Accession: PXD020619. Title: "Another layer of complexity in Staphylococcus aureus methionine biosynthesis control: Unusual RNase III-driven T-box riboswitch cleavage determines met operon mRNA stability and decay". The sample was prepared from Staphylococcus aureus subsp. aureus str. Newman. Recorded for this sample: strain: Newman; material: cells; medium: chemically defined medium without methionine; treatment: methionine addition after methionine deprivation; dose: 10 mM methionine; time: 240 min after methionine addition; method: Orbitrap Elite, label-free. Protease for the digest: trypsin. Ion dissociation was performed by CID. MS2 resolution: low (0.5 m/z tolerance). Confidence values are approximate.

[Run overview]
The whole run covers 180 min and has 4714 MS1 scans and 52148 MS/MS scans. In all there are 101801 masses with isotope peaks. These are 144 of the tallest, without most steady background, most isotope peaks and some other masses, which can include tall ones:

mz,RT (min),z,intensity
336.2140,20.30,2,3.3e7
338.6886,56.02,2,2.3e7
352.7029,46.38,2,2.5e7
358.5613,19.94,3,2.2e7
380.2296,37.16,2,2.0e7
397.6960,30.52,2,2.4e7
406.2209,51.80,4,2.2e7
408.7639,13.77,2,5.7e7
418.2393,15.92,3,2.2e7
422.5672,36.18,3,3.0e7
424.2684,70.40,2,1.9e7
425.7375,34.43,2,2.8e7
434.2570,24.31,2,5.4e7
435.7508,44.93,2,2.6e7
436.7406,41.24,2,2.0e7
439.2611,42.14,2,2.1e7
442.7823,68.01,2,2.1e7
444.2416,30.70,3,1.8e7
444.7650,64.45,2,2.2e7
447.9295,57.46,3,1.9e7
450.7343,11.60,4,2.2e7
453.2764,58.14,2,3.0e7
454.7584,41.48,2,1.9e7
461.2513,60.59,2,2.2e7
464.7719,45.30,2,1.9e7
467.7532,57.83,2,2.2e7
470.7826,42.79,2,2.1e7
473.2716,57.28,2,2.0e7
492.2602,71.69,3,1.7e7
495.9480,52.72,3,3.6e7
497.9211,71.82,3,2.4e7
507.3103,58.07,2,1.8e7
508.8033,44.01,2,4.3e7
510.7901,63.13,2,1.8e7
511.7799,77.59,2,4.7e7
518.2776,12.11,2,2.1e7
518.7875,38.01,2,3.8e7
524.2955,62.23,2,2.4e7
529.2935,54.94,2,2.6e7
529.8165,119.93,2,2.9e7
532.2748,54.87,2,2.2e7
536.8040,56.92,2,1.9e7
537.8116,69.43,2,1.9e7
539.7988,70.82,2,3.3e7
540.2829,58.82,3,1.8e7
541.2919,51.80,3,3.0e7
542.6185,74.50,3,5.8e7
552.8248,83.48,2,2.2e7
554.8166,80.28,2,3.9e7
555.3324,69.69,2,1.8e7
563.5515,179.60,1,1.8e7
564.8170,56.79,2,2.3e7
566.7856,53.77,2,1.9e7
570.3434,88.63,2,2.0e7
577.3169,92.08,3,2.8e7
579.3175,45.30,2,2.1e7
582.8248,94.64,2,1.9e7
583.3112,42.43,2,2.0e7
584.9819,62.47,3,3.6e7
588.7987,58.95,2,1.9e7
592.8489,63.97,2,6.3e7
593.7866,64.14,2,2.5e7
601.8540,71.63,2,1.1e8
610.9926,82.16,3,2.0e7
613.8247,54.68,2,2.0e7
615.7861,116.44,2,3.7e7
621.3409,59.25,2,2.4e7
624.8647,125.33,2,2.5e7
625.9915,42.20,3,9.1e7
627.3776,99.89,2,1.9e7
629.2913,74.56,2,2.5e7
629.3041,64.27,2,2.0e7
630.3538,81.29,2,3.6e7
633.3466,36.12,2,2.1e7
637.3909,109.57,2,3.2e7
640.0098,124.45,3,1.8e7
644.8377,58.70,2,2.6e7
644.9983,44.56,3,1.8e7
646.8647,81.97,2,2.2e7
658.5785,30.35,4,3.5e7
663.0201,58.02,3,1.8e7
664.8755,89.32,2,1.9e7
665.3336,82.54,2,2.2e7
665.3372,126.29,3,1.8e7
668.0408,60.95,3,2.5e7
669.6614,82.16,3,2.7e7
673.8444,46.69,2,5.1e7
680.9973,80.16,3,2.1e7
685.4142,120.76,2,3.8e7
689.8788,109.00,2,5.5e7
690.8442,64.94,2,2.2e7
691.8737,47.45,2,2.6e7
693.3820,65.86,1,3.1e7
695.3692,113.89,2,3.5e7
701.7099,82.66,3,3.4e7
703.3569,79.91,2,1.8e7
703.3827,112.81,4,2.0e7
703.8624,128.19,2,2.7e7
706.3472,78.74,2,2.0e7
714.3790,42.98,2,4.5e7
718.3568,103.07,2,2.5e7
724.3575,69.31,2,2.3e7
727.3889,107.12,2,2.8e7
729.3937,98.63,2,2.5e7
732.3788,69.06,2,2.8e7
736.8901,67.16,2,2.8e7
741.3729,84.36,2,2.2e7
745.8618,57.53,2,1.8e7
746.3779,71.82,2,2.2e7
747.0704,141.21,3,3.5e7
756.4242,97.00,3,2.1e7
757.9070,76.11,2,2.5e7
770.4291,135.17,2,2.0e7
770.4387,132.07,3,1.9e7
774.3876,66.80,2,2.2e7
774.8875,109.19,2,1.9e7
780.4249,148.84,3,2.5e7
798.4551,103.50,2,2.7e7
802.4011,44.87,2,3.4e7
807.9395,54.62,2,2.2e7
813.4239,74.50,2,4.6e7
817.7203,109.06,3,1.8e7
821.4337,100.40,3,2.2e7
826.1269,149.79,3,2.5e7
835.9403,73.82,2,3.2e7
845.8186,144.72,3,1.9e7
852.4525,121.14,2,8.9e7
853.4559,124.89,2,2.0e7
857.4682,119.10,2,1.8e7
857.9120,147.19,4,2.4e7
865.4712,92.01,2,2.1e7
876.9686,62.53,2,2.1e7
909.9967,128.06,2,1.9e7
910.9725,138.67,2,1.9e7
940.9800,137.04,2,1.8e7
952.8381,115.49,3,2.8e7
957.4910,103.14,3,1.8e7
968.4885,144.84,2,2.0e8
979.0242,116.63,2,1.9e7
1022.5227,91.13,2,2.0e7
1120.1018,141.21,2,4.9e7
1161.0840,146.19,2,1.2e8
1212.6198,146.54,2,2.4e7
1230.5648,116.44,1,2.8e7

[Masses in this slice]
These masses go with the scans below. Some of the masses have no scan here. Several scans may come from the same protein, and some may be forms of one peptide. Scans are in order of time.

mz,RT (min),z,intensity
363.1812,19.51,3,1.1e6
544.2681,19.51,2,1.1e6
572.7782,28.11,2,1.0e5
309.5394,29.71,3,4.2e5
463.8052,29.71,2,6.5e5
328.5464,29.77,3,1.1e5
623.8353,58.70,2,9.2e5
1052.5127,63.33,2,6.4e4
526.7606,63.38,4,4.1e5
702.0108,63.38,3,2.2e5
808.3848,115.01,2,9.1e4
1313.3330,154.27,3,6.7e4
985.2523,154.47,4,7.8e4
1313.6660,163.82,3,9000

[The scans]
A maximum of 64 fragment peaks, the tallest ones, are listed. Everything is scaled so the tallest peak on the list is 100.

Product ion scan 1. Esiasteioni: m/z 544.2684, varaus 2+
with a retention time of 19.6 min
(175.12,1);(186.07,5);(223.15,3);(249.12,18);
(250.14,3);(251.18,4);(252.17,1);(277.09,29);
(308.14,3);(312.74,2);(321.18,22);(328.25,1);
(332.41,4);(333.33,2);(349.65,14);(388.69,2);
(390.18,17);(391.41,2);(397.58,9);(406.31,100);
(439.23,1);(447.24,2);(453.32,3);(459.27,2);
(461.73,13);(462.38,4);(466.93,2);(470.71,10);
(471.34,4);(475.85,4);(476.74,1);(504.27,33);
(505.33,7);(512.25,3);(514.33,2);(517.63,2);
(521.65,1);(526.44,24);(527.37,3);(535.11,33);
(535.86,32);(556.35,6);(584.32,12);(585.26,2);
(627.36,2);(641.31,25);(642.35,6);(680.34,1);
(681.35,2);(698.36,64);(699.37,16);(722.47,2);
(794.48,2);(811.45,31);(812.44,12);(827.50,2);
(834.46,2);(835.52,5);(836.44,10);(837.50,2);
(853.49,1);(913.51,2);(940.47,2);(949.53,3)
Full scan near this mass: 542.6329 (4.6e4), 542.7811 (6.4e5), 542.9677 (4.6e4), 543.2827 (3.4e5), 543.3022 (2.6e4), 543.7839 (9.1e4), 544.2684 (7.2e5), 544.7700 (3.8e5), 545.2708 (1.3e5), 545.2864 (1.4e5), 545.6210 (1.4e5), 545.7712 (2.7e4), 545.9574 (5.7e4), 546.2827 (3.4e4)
Fragment ions: 175.12 (y1 +R) | 504.27 (y5) | 641.31 (y6 +H) | 321.18 (y6²⁺) | 698.36 (y7 +G) | 811.45 (y8 +L) | 406.31 (y8²⁺) | 940.47 (y9 +E) | 470.71 (y9²⁺) | 277.09 (b2 +FE) | 447.24 (b4 +LG) | 584.32 (b5 +H) | 913.51 (b9) | 461.73 (y9-H2O²⁺) | 249.12 (a2) | 556.35 (a5) | 349.65 (y7²⁺ or b6²⁺) | 390.18 (y4 or b3) | 535.11 (p-H2O²⁺) | 505.33 (y5 M+1) | 585.26 (b5 M+1) | 642.35 (y6 M+1) | 699.37 (y7 M+1) | 812.44 (y8 M+1)
Peptide call: FELGHNGASR (confident)

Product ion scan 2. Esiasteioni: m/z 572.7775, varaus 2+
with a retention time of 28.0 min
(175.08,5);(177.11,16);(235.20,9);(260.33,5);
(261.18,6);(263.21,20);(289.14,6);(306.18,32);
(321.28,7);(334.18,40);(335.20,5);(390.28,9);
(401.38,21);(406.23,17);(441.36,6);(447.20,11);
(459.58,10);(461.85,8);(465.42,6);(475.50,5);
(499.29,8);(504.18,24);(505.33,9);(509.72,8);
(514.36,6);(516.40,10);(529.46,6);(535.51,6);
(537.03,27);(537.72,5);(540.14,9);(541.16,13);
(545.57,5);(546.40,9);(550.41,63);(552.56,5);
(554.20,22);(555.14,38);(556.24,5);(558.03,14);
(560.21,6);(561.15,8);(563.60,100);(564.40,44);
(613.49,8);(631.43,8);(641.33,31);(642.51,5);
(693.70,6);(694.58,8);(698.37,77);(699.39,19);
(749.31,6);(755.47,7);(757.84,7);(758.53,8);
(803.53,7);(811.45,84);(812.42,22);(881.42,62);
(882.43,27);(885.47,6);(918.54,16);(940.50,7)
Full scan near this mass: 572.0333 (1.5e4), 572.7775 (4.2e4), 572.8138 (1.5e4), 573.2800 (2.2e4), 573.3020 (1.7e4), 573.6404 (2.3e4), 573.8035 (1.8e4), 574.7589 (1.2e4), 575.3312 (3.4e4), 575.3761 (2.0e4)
Fragment ions: 175.08 (y1 +R) | 390.28 (y4 +GAS) | 641.33 (y6 +HN) | 698.37 (y7 +G) | 811.45 (y8 +L) | 406.23 (y8²⁺) | 940.50 (y9 +E) | 334.18 (b2 +[+57.0215]-FE) | 447.20 (b3 +L) | 755.47 (b6 +GHN) | 812.42 (b7 +G) | 177.11 (a1) | 306.18 (a2) | 504.18 (b4 or y5) | 563.60 (p-H2O²⁺) | 642.51 (y6 M+1) | 699.39 (y7 M+1)
Peptide call: [+57.0215]-FELGHNGASR (possible); FE[+57.0215]LGHNGASR (unlikely)
Too few site-determining ions to place the modification firmly.

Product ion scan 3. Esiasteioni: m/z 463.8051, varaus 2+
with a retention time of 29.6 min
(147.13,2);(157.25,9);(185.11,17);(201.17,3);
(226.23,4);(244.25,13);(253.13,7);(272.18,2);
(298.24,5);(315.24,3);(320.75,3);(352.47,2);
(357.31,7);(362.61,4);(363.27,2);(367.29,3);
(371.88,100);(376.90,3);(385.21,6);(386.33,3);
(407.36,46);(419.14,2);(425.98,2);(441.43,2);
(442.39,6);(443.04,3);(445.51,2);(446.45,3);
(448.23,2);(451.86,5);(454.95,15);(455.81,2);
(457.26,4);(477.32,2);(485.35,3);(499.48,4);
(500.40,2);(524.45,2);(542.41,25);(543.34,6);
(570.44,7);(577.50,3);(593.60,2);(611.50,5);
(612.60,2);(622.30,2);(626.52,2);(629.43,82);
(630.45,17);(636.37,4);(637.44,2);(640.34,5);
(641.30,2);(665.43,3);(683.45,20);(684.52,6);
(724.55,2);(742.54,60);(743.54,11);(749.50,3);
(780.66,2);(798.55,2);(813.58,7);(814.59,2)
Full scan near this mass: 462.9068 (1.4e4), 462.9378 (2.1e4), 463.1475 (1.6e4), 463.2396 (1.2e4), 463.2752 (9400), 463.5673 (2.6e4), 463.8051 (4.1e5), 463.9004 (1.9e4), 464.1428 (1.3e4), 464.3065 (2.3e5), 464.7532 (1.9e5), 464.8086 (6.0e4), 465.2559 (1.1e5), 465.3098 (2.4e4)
Fragment ions: 147.13 (y1 +K) | 244.25 (y2 +P) | 357.31 (y3 +L) | 485.35 (y4 +K) | 542.41 (y5 +G) | 629.43 (y6 +S) | 315.24 (y6²⁺) | 742.54 (y7 +I) | 371.88 (y7²⁺) | 813.58 (y8 +A) | 407.36 (y8²⁺) | 185.11 (b2 +LA) | 298.24 (b3 +I) | 385.21 (b4 +S) | 442.39 (b5 +G) | 570.44 (b6 +K) | 683.45 (b7 +L) | 226.23 (y2-H2O) | 524.45 (y5-H2O) | 611.50 (y6-H2O) | 724.55 (y7-H2O) | 367.29 (b4-H2O) | 665.43 (b7-H2O) | 157.25 (a2) | 454.95 (p-H2O²⁺) | 543.34 (y5 M+1) | 612.60 (y6-H2O M+1) | 630.45 (y6 M+1) | 684.52 (b7 M+1) | 743.54 (y7 M+1) | 814.59 (y8 M+1)
Peptide call: LAISGKLPK (confident)

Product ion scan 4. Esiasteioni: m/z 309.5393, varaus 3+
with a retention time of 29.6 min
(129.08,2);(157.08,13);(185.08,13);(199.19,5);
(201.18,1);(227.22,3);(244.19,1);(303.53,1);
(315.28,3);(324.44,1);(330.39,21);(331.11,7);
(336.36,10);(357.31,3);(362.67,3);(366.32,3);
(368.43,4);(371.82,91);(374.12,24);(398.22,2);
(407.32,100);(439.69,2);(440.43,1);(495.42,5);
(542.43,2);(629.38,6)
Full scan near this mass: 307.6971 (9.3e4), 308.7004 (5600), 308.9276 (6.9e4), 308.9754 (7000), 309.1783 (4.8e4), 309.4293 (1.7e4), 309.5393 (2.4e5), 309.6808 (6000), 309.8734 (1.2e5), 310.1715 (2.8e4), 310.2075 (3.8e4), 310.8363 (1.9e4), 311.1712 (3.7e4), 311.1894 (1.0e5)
Same neutral mass as scan 3, in a different charge state and at about the same time. Recurring here: scan 3's b2, y2, y3, y5, y6, y6²⁺, y7²⁺ and y8²⁺.
Fragment ions: 244.19 (y2 +PK) | 357.31 (y3 +L) | 542.43 (y5 +GK) | 629.38 (y6 +S) | 315.28 (y6²⁺) | 371.82 (y7²⁺ +I) | 407.32 (y8²⁺ +A) | 185.08 (b2 +LA) | 227.22 (y2-NH3) | 157.08 (a2)
Peptide call: LAISGKLPK (confident)

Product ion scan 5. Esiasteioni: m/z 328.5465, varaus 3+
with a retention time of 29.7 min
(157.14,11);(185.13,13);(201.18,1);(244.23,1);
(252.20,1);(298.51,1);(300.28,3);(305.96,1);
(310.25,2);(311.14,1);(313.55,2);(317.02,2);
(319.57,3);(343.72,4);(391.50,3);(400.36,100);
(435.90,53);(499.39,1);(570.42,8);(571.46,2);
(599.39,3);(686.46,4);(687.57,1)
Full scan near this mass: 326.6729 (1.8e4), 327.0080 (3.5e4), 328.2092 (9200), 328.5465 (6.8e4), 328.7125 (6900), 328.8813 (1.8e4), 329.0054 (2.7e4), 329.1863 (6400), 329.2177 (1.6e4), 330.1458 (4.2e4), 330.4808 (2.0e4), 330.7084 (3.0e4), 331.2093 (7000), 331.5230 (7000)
Relative to scan 4, this peptide measures about 57.02 Da heavier. Recurring here: that scan's b2 and y2. Shifted by that mass, divided by the ion's charge: that scan's y5 to 599.39, y6 to 686.46, y6²⁺ to 343.72, y7²⁺ to 400.36, y8²⁺ to 435.90.
Fragment ions: 244.23 (y2 +PK) | 599.39 (y5 +GK[+57.0215]L) | 300.28 (y5²⁺) | 686.46 (y6 +S) | 343.72 (y6²⁺) | 400.36 (y7²⁺ +I) | 435.90 (y8²⁺ +A) | 185.13 (b2 +LA) | 391.50 (y7-H2O²⁺) | 157.14 (a2) | 687.57 (y6 M+1)
Peptide call: LAISGK[+57.0215]LPK (possible)

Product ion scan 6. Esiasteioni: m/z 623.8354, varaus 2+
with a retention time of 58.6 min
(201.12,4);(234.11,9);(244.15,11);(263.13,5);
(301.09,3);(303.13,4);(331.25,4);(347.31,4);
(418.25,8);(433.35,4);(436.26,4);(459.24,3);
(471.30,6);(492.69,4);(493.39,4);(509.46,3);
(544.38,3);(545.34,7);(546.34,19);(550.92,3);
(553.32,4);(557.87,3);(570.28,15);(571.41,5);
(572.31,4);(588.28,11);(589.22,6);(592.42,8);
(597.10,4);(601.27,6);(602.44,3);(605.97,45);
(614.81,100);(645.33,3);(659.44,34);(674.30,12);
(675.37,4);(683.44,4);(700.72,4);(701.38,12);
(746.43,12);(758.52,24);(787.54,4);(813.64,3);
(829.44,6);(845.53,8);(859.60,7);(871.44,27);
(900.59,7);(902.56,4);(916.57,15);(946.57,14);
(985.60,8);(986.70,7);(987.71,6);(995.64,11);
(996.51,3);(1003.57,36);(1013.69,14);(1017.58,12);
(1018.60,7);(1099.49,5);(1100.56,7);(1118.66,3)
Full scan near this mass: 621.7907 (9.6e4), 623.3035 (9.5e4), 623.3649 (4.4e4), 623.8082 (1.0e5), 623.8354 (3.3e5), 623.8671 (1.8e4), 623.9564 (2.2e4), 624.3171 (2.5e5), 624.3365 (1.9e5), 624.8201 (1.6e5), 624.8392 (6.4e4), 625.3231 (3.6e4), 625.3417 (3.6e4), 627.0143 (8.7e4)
Fragment ions: 234.11 (y2 +SK) | 347.31 (y3 +I) | 418.25 (y4 +A) | 546.34 (y5 +Q) | 659.44 (y6 +I) | 758.52 (y7 +V) | 859.60 (y8 +T) | 916.57 (y9 +G) | 1003.57 (y10 +S) | 1118.66 (y11 +D) | 244.15 (b2 +[+57.0215]-AD) | 331.25 (b3 +S) | 588.28 (b6 +GTV) | 701.38 (b7 +I) | 829.44 (b8 +Q) | 900.59 (b9 +A) | 1013.69 (b10 +I) | 1100.56 (b11 +S) | 471.30 (b5-H2O) | 570.28 (b6-H2O) | 683.44 (b7-H2O) | 995.64 (b10-H2O) | 303.13 (a3) | 614.81 (p-H2O²⁺) | 571.41 (b6-H2O M+1)
Peptide call: [+57.0215]-ADSGTVIQAISK (likely); AD[+57.0215]SGTVIQAISK (unlikely)
Too few site-determining ions to place the modification firmly.

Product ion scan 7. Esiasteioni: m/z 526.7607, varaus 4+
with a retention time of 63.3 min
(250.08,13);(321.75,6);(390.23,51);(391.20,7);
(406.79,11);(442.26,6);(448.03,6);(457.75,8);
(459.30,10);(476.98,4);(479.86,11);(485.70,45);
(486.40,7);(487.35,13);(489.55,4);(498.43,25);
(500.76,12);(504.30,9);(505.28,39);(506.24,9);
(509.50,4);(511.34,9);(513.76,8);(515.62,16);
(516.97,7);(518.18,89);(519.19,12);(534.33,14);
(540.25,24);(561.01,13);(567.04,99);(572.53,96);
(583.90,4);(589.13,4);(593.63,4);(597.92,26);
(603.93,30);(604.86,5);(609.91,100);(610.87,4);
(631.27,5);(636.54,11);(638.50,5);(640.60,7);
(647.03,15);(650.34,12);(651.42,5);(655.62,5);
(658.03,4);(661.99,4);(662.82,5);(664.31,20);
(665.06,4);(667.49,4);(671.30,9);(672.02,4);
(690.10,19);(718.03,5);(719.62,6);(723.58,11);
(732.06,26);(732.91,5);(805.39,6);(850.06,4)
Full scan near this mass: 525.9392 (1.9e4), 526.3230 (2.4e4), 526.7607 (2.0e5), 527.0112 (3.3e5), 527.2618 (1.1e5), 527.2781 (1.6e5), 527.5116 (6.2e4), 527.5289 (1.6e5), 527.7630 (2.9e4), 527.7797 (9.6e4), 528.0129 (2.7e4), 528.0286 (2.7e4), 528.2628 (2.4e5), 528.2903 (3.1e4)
Fragment ions: 390.23 (y4) | 505.28 (y5 +N[+0.9840]) | 406.79 (y8²⁺ +LGH) | 671.30 (y12²⁺) | 485.70 (y13³⁺ +L) | 850.06 (y15²⁺ +DE) | 567.04 (y15³⁺) | 609.91 (y16³⁺ +K) | 664.31 (y17³⁺ +Y) | 650.34 (b5) | 647.03 (b10²⁺) | 732.06 (b12²⁺ +LG) | 572.53 (b14³⁺ +HN[+0.9840]) | 487.35 (y5-H2O) | 504.30 (b4-NH3) | 250.08 (a2) | 391.20 (y4 M+1) | 506.24 (y5 M+1) | 651.42 (b5 M+1)
Peptide call: NYKDELPRFELGHN[+0.9840]GASR (probable)

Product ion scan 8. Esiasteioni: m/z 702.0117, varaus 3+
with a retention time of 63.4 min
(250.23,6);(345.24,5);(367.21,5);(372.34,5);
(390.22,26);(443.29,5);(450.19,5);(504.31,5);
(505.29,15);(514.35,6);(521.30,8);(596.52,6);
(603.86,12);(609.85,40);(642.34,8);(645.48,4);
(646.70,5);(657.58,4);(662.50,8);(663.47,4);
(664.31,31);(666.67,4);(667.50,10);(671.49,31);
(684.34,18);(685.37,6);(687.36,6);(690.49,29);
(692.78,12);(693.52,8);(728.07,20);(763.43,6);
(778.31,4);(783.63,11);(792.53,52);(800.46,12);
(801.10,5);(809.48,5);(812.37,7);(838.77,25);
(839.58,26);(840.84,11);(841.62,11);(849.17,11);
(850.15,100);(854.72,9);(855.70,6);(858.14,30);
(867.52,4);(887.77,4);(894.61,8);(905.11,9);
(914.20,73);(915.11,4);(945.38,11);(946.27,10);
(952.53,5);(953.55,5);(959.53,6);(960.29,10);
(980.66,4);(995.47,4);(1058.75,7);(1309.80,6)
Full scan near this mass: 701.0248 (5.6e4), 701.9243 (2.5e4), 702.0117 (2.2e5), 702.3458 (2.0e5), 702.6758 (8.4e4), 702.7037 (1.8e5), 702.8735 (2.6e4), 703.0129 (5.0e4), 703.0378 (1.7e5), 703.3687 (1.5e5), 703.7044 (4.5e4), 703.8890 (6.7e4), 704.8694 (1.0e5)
The same neutral mass as scan 7, in a different charge state and at about the same time. The peaks in common include scan 7's y4, y5, y12²⁺, y15²⁺, y16³⁺ and y17³⁺.
Fragment ions: 390.22 (y4) | 505.29 (y5 +N[+0.9840]) | 642.34 (y6 +H) | 812.37 (y8 +LG) | 671.49 (y12²⁺) | 728.07 (y13²⁺ +L) | 792.53 (y14²⁺ +E) | 850.15 (y15²⁺ +D) | 914.20 (y16²⁺ +K) | 609.85 (y16³⁺) | 995.47 (y17²⁺ +Y) | 664.31 (y17³⁺) | 521.30 (b4) | 763.43 (b6 +EL) | 800.46 (b13²⁺) | 858.14 (b14²⁺ +N[+0.9840]) | 372.34 (y4-H2O) | 783.63 (y14-H2O²⁺) | 840.84 (y15-H2O²⁺) | 905.11 (y16-H2O²⁺) | 603.86 (y16-H2O³⁺) | 504.31 (b4-NH3) | 250.23 (a2)
Peptide call: NYKDELPRFELGHN[+0.9840]GASR (confident)

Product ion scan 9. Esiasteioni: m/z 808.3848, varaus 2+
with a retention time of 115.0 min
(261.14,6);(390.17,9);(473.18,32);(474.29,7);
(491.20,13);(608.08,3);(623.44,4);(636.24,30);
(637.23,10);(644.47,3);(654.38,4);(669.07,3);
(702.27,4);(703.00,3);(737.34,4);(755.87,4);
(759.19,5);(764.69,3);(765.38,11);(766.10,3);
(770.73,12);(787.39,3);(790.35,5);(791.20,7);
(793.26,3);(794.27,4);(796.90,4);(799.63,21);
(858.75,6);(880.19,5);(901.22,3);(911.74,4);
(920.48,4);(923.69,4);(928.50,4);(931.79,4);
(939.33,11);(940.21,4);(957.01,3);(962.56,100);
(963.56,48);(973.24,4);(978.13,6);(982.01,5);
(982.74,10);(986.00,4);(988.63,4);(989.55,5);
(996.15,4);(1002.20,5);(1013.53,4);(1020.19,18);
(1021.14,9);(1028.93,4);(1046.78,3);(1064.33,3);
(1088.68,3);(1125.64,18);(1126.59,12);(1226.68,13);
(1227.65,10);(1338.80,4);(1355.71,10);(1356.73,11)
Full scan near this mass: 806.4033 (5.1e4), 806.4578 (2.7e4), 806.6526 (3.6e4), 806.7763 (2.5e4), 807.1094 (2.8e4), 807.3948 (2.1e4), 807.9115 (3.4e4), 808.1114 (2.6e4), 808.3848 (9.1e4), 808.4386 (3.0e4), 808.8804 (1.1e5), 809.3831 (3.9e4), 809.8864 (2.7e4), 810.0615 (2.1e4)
Fragment ions: 623.44 (y5) | 962.56 (y8 +PEL) | 1125.64 (y9 +Y) | 1226.68 (y10 +T) | 1355.71 (y11 +E) | 261.14 (b2 +[+26.0157]-YA) | 390.17 (b3 +E) | 491.20 (b4 +T) | 654.38 (b5 +Y) | 473.18 (b4-H2O) | 636.24 (b5-H2O) | 799.63 (p-H2O²⁺) | 637.23 (b5-H2O M+1) | 963.56 (y8 M+1) | 1126.59 (y9 M+1) | 1227.65 (y10 M+1)
Peptide call: [+26.0157]-YAETYPELAEEFK (probable)

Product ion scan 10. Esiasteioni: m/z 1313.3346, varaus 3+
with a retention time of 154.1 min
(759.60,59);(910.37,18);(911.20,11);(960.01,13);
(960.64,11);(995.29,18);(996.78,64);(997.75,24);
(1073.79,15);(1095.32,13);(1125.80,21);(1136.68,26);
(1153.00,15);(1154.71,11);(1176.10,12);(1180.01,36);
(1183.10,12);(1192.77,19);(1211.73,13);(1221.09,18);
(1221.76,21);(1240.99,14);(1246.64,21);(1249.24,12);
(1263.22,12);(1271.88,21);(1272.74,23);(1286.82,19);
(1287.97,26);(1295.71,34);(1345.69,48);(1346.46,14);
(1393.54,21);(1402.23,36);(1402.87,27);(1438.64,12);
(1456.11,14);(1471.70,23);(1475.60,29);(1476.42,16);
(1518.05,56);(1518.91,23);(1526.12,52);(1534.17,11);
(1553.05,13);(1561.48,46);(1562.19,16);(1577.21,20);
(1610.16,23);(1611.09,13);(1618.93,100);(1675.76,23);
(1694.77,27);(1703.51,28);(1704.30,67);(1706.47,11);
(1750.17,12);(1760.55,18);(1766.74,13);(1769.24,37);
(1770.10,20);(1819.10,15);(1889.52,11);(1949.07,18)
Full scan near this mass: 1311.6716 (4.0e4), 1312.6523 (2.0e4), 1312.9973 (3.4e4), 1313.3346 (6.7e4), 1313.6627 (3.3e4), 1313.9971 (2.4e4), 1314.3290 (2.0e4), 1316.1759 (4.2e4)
Fragment ions: none made
Peptide call: unidentified

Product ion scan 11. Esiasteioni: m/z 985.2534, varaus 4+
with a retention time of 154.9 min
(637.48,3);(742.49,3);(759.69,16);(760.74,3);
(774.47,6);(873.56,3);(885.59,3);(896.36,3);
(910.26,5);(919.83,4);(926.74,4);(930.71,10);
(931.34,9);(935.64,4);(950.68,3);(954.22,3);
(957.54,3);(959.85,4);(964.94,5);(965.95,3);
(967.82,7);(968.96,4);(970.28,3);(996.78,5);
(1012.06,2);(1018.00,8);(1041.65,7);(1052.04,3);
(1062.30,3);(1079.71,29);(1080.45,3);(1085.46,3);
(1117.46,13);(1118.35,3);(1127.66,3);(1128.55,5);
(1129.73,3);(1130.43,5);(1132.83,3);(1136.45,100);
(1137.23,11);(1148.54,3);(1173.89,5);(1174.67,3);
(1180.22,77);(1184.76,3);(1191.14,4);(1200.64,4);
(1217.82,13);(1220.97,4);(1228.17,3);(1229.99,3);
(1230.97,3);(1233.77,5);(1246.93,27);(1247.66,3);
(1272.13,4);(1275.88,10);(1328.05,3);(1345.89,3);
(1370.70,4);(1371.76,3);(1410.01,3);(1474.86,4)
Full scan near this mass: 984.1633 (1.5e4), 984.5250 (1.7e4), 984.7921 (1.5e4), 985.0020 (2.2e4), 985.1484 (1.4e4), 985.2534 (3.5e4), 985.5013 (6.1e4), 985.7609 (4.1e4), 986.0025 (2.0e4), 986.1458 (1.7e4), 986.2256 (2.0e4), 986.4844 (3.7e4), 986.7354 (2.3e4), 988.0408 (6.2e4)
Fragment ions: 759.69 (y14²⁺) | 1079.71 (b21-H2O²⁺)
Peptide call: LSSIMGLNATFIFTHDSIAVGEDGPTHEPIEQLAGLR with an M+1 precursor (likely)

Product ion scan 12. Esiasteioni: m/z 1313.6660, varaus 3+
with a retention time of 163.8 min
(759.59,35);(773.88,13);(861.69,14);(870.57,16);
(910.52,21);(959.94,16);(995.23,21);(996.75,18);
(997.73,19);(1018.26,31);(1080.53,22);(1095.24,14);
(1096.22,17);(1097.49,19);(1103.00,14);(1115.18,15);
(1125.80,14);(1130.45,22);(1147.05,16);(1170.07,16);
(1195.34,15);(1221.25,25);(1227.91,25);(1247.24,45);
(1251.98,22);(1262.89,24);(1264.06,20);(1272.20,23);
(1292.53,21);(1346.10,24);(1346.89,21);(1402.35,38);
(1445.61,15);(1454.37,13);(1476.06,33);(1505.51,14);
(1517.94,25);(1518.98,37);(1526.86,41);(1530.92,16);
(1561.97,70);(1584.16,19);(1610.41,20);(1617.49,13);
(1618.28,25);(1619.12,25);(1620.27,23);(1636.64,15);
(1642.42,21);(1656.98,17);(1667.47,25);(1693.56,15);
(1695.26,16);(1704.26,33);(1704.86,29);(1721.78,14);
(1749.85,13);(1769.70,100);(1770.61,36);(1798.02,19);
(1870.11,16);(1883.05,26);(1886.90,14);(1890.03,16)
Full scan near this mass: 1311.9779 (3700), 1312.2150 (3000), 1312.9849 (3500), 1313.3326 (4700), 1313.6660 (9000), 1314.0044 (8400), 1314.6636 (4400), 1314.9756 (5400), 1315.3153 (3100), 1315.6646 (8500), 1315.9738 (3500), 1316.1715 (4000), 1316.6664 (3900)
Fragment ions: 997.73 (y9) | 1518.98 (y14) | 910.52 (y17²⁺ +GED) | 959.94 (y18²⁺ +V) | 1272.20 (y24²⁺) | 1346.10 (y25²⁺ +F) | 1402.35 (y26²⁺ +I) | 1476.06 (y27²⁺ +F) | 1018.26 (y28³⁺ +T) | 1561.97 (y29²⁺ +A) | 1704.26 (y32²⁺ +GLN) | 1769.70 (y33²⁺ +M)
Peptide call: LSSIMGLNATFIFTHDSIAVGEDGPTHEPIEQ[+0.9840]LAGLR with an M+1 precursor (likely)

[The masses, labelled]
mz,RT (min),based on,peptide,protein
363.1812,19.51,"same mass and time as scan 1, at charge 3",FELGHNGASR,tkt
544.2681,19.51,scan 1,FELGHNGASR,tkt
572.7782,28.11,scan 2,[+57.0215]-FELGHNGASR (only a guess),"tkt, if the peptide is right"
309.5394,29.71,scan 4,LAISGKLPK,tkt
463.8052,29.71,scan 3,LAISGKLPK,tkt
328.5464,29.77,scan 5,LAISGK[+57.0215]LPK (uncertain),"tkt, if the peptide is right"
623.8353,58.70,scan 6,[+57.0215]-ADSGTVIQAISK (site uncertain),tkt
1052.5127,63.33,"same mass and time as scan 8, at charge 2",NYKDELPRFELGHN[+0.9840]GASR,tkt
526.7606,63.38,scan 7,NYKDELPRFELGHN[+0.9840]GASR,tkt
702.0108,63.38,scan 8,NYKDELPRFELGHN[+0.9840]GASR,tkt
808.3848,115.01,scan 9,[+26.0157]-YAETYPELAEEFK,tkt
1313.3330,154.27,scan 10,not assigned,-
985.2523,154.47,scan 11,LSSIMGLNATFIFTHDSIAVGEDGPTHEPIEQLAGLR with an M+1 precursor (uncertain),"tkt, if the peptide is right"
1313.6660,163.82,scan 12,LSSIMGLNATFIFTHDSIAVGEDGPTHEPIEQ[+0.9840]LAGLR with an M+1 precursor (uncertain),"tkt, if the peptide is right"

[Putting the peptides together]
- Scans 1, 3, 4, 6, 7, 8 and 9: 5 peptides of Transketolase (tkt, P66962). These scans cover residues 317-368 of its 662 residues. Scans 2, 5, 11 and 12 may belong here too.